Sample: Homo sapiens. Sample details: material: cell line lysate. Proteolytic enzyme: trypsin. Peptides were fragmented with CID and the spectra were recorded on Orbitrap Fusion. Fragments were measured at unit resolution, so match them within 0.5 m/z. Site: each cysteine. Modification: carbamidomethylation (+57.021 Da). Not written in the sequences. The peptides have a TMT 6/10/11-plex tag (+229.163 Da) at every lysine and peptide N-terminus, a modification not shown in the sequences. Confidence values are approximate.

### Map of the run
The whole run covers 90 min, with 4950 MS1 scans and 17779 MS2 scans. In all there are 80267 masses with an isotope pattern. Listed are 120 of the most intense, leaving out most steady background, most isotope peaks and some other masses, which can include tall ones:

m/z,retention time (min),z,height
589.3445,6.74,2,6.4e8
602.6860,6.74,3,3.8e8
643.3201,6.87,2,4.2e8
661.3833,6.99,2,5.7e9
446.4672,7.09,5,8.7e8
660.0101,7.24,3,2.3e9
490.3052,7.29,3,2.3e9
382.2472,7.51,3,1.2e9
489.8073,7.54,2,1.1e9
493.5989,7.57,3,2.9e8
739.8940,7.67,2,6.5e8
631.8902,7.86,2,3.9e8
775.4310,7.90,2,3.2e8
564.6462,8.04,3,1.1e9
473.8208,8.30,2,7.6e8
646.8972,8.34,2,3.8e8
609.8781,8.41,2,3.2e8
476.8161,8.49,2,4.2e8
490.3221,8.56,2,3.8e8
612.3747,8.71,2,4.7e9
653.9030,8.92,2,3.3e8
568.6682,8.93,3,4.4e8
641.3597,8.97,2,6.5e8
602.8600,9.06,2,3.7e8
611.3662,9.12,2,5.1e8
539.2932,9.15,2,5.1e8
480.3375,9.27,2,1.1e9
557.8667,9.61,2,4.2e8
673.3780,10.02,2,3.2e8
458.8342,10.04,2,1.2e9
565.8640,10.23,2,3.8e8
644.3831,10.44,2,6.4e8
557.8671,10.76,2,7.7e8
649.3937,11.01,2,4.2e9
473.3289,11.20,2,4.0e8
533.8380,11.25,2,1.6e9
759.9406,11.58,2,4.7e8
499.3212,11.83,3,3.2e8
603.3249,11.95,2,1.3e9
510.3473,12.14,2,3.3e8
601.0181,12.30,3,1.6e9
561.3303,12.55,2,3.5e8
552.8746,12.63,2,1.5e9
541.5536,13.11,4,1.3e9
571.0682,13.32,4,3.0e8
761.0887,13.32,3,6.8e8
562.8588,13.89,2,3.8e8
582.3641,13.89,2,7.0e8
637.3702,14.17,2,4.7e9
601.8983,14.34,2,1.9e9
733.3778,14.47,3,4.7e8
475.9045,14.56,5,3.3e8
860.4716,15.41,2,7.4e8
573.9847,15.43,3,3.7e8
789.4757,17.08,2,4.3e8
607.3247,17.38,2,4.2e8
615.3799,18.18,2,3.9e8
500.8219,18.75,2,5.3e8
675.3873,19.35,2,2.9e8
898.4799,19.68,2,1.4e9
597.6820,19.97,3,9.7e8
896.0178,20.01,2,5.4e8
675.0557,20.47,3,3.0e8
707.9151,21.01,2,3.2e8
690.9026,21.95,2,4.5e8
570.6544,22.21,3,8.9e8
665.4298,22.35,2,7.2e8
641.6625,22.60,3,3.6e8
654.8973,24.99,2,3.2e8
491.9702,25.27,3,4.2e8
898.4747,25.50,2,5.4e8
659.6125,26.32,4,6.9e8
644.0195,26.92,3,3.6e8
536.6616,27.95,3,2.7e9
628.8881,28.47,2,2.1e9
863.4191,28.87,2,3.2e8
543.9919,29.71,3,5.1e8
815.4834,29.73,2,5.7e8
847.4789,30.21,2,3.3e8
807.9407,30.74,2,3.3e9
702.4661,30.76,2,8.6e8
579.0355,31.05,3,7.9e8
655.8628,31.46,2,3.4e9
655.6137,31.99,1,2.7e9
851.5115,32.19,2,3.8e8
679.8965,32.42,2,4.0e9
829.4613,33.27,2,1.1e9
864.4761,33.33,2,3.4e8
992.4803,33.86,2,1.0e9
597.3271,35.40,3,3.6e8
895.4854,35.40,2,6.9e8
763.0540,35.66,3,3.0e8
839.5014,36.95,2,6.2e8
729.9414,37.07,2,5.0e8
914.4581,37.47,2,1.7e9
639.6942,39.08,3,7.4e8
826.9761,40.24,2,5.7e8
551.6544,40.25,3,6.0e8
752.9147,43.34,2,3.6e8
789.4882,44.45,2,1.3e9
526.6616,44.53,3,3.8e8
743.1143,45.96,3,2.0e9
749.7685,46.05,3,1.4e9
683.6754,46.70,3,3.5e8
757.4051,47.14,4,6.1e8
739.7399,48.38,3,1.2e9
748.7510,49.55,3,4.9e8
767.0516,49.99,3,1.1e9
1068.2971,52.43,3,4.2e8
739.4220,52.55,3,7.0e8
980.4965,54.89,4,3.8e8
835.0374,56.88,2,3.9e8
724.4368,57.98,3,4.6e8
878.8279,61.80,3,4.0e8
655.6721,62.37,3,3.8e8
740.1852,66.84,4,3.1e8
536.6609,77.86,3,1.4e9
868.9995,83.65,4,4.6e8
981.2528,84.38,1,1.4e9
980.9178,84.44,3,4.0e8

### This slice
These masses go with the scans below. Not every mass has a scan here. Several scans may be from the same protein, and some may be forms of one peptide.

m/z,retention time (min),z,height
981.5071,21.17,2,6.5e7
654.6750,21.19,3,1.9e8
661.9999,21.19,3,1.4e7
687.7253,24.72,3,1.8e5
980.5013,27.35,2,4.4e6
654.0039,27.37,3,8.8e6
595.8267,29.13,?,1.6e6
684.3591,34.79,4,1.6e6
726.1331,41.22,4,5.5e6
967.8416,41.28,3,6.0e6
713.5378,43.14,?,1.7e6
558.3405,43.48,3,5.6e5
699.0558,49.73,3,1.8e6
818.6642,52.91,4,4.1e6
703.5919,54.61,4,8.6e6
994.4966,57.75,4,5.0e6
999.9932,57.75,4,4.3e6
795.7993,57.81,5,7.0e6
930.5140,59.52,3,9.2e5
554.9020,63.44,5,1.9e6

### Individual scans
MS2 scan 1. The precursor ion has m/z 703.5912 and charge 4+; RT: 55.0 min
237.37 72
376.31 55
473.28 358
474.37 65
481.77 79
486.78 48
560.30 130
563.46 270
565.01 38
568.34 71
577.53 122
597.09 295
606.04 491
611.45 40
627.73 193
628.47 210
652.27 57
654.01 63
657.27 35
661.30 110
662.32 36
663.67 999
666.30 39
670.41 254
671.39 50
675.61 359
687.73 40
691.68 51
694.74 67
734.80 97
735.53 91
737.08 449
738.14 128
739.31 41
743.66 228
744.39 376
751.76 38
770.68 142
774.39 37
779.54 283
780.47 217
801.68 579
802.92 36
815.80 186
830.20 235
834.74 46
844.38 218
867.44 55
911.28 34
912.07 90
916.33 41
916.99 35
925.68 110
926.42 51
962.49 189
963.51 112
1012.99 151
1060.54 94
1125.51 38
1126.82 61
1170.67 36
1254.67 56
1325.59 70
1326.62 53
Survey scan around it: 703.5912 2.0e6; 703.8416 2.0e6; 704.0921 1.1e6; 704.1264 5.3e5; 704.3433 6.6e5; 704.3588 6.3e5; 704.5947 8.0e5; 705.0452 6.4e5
Call: TAYSYFYEAFEGYDSIDSPK (almost certain, 99%)
Source protein: 26S proteasome non-ATPase regulatory subunit 11 (PSMD11, O00231)
Annotation:
y2²⁺ 237.37
y1 376.31
y2 473.28
y2 M+1 474.37
y3 560.30
b7²⁺ 563.46
y8²⁺ 577.53
y9²⁺ 606.04
b4 652.27
y10-H2O²⁺ 661.30
b9²⁺ 663.67
y10²⁺ 670.41
y4 675.61
y11-H2O²⁺ 734.80
b10²⁺ 737.08
y11²⁺ 743.66
y12²⁺ 779.54
b11²⁺ 801.68
b12²⁺ 830.20
y13²⁺ 844.38
y14²⁺ 925.68
b6 962.49
b6 M+1 963.51
b7 1125.51
b8 1254.67
b9 1325.59
b9 M+1 1326.62

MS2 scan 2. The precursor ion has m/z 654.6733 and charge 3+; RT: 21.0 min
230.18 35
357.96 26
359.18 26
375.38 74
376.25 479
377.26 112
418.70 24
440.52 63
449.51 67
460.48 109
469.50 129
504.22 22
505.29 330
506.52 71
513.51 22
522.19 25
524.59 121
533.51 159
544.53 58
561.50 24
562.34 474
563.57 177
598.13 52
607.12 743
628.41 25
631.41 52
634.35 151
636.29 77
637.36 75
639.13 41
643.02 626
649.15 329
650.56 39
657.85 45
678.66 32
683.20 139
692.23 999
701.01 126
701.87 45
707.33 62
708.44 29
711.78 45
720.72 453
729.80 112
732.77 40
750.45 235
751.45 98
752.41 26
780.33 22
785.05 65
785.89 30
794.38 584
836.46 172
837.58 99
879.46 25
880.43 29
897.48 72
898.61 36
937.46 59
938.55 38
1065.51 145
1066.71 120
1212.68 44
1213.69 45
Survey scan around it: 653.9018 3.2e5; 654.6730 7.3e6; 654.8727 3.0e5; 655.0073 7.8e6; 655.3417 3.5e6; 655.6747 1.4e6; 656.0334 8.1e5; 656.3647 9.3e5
Call: QFMAETQFTSGEK (almost certain, 99%)
Source protein: Caprin-1 (CAPRIN1, Q14444)
Annotation:
y1 376.25
y1 M+1 377.26
b6-H2O²⁺ 460.48
b6²⁺ 469.50
y2 or b2 505.29
y7²⁺ 513.51
b7²⁺ 533.51
y3 562.34
b8²⁺ 607.12
y9²⁺ 628.41
y4-H2O 631.41
b3 636.29
b10²⁺ 701.01
b4 707.33
b4 M+1 708.44
b11²⁺ or y11²⁺ 729.80
y5 750.45
y5 M+1 751.45
b5 836.46
b5 M+1 837.58
y6-H2O 879.46
y6-NH3 880.43
y6 897.48
y6 M+1 898.61
b6 937.46
b6 M+1 938.55
b7 1065.51
b7 M+1 1066.71
b8 1212.68

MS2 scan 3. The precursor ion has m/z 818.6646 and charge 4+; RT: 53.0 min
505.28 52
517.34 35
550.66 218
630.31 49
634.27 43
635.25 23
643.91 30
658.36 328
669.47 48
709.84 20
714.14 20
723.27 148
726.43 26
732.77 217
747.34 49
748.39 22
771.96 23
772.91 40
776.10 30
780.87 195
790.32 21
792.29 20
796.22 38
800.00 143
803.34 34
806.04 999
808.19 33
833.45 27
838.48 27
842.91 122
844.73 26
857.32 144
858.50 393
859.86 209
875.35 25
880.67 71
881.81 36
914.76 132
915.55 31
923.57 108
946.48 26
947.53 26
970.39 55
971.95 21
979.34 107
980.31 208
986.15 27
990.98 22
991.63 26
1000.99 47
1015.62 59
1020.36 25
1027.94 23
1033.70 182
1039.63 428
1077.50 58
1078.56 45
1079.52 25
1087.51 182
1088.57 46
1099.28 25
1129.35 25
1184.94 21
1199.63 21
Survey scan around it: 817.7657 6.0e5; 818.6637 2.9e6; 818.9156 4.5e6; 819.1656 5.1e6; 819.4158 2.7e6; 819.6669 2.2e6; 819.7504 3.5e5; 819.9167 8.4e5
Call: no peptide assigned

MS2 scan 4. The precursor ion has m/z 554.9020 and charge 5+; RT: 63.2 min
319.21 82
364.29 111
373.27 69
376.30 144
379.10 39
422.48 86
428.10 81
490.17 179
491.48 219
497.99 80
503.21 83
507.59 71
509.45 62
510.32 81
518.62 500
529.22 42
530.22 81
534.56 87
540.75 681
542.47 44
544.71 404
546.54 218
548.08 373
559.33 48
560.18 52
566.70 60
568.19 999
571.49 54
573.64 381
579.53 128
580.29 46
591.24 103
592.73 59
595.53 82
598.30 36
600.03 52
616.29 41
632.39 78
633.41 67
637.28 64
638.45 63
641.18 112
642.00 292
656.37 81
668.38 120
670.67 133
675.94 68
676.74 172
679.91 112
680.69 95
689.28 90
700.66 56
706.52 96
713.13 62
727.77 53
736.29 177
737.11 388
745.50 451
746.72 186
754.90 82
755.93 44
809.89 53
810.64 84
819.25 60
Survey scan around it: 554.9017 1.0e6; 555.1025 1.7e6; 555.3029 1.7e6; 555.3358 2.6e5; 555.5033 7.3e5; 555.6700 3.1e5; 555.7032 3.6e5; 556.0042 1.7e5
Call: VEGTEPTTAFNLFVGNLNFNK (highly likely, 90%)
Source protein: Nucleolin (NCL, P19338)
Annotation:
y1 376.30
y2 or y6²⁺ 490.17
y7²⁺ 518.62
y8²⁺ 568.19
b4 616.29
y3 637.28
b5 or b12²⁺ 745.50
y11²⁺ 754.90

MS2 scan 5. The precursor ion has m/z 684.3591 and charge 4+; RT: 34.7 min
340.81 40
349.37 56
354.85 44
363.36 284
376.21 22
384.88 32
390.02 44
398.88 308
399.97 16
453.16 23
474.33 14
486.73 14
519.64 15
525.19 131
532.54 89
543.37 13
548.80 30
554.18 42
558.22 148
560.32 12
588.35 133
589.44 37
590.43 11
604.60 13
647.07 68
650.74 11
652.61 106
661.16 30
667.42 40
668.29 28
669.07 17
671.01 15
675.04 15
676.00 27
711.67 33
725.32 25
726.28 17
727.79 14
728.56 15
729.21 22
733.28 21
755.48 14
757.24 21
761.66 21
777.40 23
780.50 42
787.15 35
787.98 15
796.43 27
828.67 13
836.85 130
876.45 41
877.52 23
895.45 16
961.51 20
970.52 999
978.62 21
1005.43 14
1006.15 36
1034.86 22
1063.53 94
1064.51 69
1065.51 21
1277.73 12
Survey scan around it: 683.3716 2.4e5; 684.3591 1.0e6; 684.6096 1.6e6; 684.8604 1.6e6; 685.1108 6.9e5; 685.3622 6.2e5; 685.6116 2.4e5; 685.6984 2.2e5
Call: MLNHAPSVQIHDVPADLLTYDR (almost certain, 99%)
Source protein: Histone deacetylase 3 (HDAC3, O15379)
Annotation:
b4²⁺ 363.36
b5²⁺ 398.88
y3 453.16
b12³⁺ 525.19
y9²⁺ 532.54
y4 554.18
b13³⁺ 558.22
b3 588.35
b3 M+1 589.44
b16³⁺ 652.61
y5 667.42
b4 725.32
y6 780.50
b12²⁺ 787.15
b5 796.43
b13²⁺ 836.85
y9 1063.53
y9 M+1 1064.51

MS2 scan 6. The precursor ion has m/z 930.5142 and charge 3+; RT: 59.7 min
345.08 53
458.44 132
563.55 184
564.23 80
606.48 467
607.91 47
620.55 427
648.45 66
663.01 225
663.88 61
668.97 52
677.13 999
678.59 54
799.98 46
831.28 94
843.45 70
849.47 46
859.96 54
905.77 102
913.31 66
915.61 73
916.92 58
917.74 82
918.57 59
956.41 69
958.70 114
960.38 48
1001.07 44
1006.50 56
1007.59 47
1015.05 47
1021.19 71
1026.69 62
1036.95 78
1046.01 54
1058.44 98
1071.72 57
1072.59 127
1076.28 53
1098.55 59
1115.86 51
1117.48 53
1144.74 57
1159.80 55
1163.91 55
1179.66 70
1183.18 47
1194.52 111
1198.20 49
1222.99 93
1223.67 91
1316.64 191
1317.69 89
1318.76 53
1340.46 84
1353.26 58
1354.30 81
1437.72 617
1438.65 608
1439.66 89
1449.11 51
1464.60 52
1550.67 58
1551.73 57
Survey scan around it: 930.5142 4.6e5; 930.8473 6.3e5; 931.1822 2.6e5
Call: N(deam)GGVKPNIIPSYSELIYYFR (highly likely, 90%)
Source protein: Xaa-Arg dipeptidase (PM20D2, Q8IYS1)
Annotation:
b1 345.08
b5²⁺ 458.44
b8²⁺ 620.55
y4 648.45
b9²⁺ 677.13
b5 915.61
b14²⁺ 958.70
b15²⁺ 1015.05
b16²⁺ 1071.72
y8-H2O 1072.59
y18²⁺ 1194.52
y19²⁺ 1222.99
y10 1340.46
y11 1437.72
y11 M+1 1438.65
y12 1550.67
y12 M+1 1551.73

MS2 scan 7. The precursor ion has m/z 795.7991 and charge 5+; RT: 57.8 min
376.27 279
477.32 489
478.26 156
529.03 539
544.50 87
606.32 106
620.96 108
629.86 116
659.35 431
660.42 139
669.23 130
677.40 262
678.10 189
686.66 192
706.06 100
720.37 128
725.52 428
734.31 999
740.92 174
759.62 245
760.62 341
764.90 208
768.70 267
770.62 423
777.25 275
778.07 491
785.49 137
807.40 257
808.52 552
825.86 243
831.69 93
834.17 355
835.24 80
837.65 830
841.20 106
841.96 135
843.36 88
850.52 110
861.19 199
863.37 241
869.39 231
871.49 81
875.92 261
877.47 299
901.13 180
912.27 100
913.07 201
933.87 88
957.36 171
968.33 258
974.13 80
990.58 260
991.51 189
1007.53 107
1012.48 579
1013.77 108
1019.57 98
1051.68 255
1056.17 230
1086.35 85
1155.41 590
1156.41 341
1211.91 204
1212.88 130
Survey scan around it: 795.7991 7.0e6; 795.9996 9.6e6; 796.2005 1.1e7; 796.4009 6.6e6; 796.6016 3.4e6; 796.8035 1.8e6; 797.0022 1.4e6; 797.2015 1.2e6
Call: SNLDPSNVDSLFYAAQASQALSGCEISISNETK (almost certain, 99%)
Source protein: Dolichyl-diphosphooligosaccharide--protein glycosyltransferase subunit 2 (RPN2, P04844)
Annotation:
y1 376.27
y2 477.32
y2 M+1 478.26
b3 544.50
y3 606.32
b4 659.35
b4 M+1 660.42
y4 720.37
y5 807.40
y13²⁺ 834.17
b6 843.36
b7 957.36
y7 1007.53
y17²⁺ or b17²⁺ 1012.48
b20²⁺ 1155.41
b21²⁺ 1211.91

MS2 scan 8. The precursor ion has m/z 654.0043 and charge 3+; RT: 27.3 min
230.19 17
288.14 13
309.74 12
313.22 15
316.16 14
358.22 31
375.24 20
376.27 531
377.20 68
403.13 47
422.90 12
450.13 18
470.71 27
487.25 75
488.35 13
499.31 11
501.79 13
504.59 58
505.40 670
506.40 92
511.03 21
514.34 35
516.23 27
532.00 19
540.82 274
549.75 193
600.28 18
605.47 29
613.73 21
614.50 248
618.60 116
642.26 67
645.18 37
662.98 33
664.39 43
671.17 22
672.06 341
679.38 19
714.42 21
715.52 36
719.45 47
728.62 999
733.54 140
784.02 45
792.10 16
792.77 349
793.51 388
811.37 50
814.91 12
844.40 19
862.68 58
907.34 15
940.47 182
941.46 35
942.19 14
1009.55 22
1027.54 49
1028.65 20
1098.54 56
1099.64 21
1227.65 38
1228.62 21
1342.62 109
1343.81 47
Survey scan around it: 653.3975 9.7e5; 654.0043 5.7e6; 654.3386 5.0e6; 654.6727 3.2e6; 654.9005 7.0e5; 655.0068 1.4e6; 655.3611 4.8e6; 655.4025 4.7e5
Call: GYVDFESAEDLEK (almost certain, 99%)
Source protein: Nucleolin (NCL, P19338)
Annotation:
y1 376.27
y1 M+1 377.20
b6²⁺ 470.71
y2-H2O 487.25
y2-H2O M+1 488.35
y2 505.40
y2 M+1 506.40
y7²⁺ 511.03
b7²⁺ 514.34
b8-H2O²⁺ 540.82
b8²⁺ 549.75
b9-H2O²⁺ 605.47
b9²⁺ 614.50
y3 618.60
b10-H2O²⁺ 662.98
b4 664.39
b10²⁺ 672.06
y4-H2O 715.52
b11-H2O²⁺ 719.45
b11²⁺ 728.62
y4 733.54
b12-H2O²⁺ 784.02
b12²⁺ 792.77
b5 811.37
b6 940.47
b6 M+1 941.46
b7-H2O 1009.55
b7 1027.54
b7 M+1 1028.65
b8 1098.54
b8 M+1 1099.64
b9 1227.65
b9 M+1 1228.62
b10 1342.62
b10 M+1 1343.81

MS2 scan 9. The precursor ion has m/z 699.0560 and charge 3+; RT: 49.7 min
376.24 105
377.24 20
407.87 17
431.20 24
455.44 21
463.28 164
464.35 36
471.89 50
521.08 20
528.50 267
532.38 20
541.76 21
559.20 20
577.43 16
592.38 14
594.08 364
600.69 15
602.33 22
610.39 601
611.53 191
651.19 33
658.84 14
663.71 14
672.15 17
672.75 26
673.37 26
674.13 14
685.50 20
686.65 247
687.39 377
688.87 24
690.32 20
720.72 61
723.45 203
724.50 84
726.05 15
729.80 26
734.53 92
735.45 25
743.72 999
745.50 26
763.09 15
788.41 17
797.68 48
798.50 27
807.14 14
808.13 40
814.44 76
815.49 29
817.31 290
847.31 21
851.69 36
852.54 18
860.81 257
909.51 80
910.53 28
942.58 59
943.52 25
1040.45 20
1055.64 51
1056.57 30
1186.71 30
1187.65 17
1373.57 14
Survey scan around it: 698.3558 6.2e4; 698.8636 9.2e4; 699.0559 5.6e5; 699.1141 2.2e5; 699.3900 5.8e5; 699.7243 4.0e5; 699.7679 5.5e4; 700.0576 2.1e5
Call: EDQVIQLMN(deam)AIFSK (almost certain, 98%)
Source protein: Dolichyl-diphosphooligosaccharide--protein glycosyltransferase subunit 2 (RPN2, P04844)
Annotation:
y1 376.24
y1 M+1 377.24
y6²⁺ 455.44
y2 463.28
y2 M+1 464.35
b7²⁺ 528.50
b8²⁺ 594.08
b3 602.33
y3 610.39
y3 M+1 611.53
a4 673.37
b10²⁺ 686.65
y10-H2O²⁺ 688.87
y4 723.45
y4 M+1 724.50
b11-H2O²⁺ 734.53
b11²⁺ 743.72
b5 814.44
b5 M+1 815.49
b12²⁺ 817.31
b13²⁺ 860.81
y6 909.51
y6 M+1 910.53
b6 942.58
b6 M+1 943.52
b7 1055.64
b7 M+1 1056.57
b8 1186.71
b8 M+1 1187.65

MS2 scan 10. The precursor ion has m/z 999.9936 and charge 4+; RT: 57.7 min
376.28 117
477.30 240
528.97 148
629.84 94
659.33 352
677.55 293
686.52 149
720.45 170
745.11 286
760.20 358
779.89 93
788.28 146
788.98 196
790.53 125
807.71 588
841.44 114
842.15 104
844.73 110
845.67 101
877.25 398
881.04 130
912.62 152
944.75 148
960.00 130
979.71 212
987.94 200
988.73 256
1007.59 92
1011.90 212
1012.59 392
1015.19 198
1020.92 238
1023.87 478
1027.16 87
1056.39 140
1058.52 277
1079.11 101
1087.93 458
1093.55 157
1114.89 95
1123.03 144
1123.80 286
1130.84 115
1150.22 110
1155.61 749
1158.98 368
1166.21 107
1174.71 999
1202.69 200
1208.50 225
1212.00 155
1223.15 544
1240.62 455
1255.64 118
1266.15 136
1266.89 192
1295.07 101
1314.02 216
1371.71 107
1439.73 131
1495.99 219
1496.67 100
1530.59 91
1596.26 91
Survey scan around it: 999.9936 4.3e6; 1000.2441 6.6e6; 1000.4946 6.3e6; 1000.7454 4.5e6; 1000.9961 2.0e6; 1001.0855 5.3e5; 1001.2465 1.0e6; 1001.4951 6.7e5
Relative to scan 7, the neutral mass is about 21.99 Da heavier. The peaks in common include scan 7's b4, b21²⁺, y1, y2, y4, y5 and y7.
Call: SNLDPSNVDSLFYAAQASQALSGCEISISNETK with a sodium ion in place of a proton (+21.982 Da) (unlocalised) (highly likely, 90%)
Source protein: Dolichyl-diphosphooligosaccharide--protein glycosyltransferase subunit 2 (RPN2, P04844)
Annotation:
y1 376.28
y2 477.30
b4 659.33
y4 720.45
y11²⁺ 745.11
y5 807.71
y15²⁺ 944.75
y16²⁺ 987.94
y7 1007.59
b17²⁺ 1011.90
y17²⁺ 1023.87
b8 1056.39
y18²⁺ 1087.93
y19²⁺ 1123.03
y20²⁺ 1158.98
b21-H2O²⁺ 1202.69
b21²⁺ 1212.00
y22²⁺ 1314.02
b11 1371.71
b26²⁺ 1495.99
b28²⁺ 1596.26

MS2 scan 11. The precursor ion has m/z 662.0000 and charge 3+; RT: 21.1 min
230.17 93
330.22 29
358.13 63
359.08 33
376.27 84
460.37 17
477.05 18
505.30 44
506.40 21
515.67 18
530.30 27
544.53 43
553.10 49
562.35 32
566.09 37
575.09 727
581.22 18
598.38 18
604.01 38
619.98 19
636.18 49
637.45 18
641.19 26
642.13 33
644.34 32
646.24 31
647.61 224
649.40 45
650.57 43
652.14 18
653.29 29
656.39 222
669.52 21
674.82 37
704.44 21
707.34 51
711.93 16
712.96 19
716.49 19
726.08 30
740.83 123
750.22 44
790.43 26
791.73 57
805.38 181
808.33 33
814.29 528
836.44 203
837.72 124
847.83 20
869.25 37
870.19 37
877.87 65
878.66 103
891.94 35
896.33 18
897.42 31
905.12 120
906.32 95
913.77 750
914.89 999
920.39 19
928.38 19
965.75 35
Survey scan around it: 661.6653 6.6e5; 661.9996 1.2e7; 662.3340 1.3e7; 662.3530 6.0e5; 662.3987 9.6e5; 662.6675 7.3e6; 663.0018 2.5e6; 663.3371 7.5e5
Call: no confident match

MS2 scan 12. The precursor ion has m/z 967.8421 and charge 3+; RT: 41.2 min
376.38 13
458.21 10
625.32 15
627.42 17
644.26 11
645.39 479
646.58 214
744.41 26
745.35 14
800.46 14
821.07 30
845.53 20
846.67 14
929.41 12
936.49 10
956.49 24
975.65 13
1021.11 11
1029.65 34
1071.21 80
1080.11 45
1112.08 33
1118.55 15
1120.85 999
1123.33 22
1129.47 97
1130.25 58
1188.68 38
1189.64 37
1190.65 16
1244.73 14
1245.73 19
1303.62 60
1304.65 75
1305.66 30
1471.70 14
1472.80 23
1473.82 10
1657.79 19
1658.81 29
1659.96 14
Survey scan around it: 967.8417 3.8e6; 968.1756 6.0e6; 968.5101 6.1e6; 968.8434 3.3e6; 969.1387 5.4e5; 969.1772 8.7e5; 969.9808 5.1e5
Call: LDPTCLGMADPASVGNVETVPATK (highly likely, 90%)
Source protein: G protein-regulated inducer of neurite outgrowth 1 (GPRIN1, Q7Z2K8)
Annotation:
y4 645.39
y4 M+1 646.58
y5 744.41
y5 M+1 745.35
y6 845.53
y6 M+1 846.67
y7-H2O 956.49
b20²⁺ 1129.47
b9 1188.68
y10 1244.73
b10 1303.62
b12 1471.70
b14 1657.79

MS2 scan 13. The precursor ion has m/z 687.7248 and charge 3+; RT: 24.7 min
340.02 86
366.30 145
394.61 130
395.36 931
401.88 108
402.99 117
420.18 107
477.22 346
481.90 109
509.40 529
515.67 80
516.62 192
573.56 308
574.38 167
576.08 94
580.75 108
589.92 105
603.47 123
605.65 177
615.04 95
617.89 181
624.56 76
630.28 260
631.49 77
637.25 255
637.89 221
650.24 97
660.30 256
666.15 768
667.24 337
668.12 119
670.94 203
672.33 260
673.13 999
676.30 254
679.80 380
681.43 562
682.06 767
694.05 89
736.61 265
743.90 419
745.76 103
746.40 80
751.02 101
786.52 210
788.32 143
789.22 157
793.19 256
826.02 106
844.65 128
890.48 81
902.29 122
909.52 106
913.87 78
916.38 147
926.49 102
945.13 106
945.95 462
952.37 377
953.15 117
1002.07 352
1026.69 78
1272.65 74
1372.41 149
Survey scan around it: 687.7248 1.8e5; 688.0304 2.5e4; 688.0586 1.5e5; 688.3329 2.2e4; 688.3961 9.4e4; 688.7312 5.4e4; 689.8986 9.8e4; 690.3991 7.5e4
Call: MPACNIMLLGAQRK (highly likely, 90%)
Source protein: U4/U6 small nuclear ribonucleoprotein Prp31 (PRPF31, Q8WWY3)
Annotation:
y4²⁺ 366.30
y8²⁺ 573.56
b8²⁺ 580.75
y9²⁺ 630.28
b9²⁺ 637.25
y3 660.30
b10²⁺ 666.15
parent-H2O³⁺ 682.06
y5 788.32
b6 916.38

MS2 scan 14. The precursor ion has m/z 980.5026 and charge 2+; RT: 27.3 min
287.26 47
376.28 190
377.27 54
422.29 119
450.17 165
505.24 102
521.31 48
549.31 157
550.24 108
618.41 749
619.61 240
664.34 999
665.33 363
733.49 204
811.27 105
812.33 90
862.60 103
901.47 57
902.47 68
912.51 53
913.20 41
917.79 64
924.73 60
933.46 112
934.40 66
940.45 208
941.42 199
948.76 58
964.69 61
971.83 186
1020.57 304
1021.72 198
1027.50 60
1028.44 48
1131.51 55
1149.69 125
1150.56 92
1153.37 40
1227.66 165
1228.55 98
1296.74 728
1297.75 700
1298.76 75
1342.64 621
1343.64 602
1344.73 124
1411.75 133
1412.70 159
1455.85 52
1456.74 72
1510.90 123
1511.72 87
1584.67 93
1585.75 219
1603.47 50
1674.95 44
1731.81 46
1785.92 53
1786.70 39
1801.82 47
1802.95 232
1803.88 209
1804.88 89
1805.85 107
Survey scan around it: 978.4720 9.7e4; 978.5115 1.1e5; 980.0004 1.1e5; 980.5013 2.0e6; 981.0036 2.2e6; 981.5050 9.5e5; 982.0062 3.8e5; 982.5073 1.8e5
The same neutral mass as scan 8, in a different charge state and at about the same time. Recurring here: scan 8's b6, b7, b9, b10, y1, y2, y3 and y4.
Call: GYVDFESAEDLEK (almost certain, 99%)
Source protein: Nucleolin (NCL, P19338)
Annotation:
b1 287.26
y1 376.28
y1 M+1 377.27
a2 422.29
b2 450.17
y2 505.24
a3 521.31
b3 549.31
y3 618.41
b4 664.34
b4 M+1 665.33
y4 733.49
y5 862.60
a6 912.51
y6 933.46
y6 M+1 934.40
b6 940.45
parent-H2O²⁺ 971.83
y7 1020.57
y7 M+1 1021.72
b7 1027.50
b7 M+1 1028.44
y8-H2O 1131.51
y8 1149.69
y8 M+1 1150.56
b9 1227.66
b9 M+1 1228.55
y9 1296.74
y9 M+1 1297.75
b10 1342.64
b10 M+1 1343.64
y10 1411.75
b11 1455.85
y11 1510.90
y11 M+1 1511.72
b12 1584.67

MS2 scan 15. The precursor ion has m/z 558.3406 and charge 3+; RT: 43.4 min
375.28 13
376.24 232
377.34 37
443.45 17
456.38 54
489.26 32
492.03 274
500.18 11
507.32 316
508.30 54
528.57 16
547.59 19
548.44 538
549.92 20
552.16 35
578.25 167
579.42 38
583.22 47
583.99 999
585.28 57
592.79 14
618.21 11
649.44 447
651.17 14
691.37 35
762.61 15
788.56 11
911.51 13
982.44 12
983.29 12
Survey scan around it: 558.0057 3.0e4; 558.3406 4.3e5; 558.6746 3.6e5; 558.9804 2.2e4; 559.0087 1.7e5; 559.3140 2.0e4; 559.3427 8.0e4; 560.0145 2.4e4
Call: PTEGALIALAMK (highly likely, 90%)
Source protein: Calcium-transporting ATPase type 2C member 1 (ATP2C1, P98194)
Annotation:
y1 376.24
y1 M+1 377.34
b7²⁺ 456.38
y2-H2O 489.26
b8²⁺ 492.03
y2 507.32
y2 M+1 508.30
b9²⁺ 548.44
y9-H2O²⁺ 549.92
y3 578.25
y3 M+1 579.42
b10²⁺ 583.99
b11²⁺ 649.44
y4 691.37
b7 911.51

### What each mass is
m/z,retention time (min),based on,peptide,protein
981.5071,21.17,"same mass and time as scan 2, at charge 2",QFMAETQFTSGEK,CAPRIN1
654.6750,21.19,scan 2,QFMAETQFTSGEK,CAPRIN1
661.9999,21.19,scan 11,unassigned,-
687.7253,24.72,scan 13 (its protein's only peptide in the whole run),MPACNIMLLGAQRK,PRPF31 (rests on one peptide)
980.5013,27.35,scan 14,GYVDFESAEDLEK,NCL
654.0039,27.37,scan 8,GYVDFESAEDLEK,NCL
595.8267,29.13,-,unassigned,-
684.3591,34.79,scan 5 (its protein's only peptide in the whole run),MLNHAPSVQIHDVPADLLTYDR,HDAC3 (rests on one peptide)
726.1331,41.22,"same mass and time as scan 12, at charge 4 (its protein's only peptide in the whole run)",LDPTCLGMADPASVGNVETVPATK,GPRIN1 (rests on one peptide)
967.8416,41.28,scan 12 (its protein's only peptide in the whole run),LDPTCLGMADPASVGNVETVPATK,GPRIN1 (rests on one peptide)
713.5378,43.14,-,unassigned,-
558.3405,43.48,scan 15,PTEGALIALAMK,ATP2C1
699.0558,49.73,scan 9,EDQVIQLMN(deam)AIFSK,RPN2
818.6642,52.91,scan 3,unassigned,-
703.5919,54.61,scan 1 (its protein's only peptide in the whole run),TAYSYFYEAFEGYDSIDSPK,PSMD11 (rests on one peptide)
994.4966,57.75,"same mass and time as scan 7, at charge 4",SNLDPSNVDSLFYAAQASQALSGCEISISNETK,RPN2
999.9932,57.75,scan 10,SNLDPSNVDSLFYAAQASQALSGCEISISNETK with a sodium ion in place of a proton (+21.982 Da); the site is not settled,RPN2
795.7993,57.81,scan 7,SNLDPSNVDSLFYAAQASQALSGCEISISNETK,RPN2
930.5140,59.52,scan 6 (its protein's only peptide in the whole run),N(deam)GGVKPNIIPSYSELIYYFR,PM20D2 (rests on one peptide)
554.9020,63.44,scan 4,VEGTEPTTAFNLFVGNLNFNK,NCL

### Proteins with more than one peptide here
- Scans 4, 8 and 14: 2 peptides of Nucleolin (NCL, P19338). These scans cover residues 298-318 and 350-362 of its 710 residues.
- Scans 7, 9 and 10: 2 peptides of Dolichyl-diphosphooligosaccharide--protein glycosyltransferase subunit 2 (RPN2, P04844). These scans cover residues 77-109 and 230-243 of its 631 residues.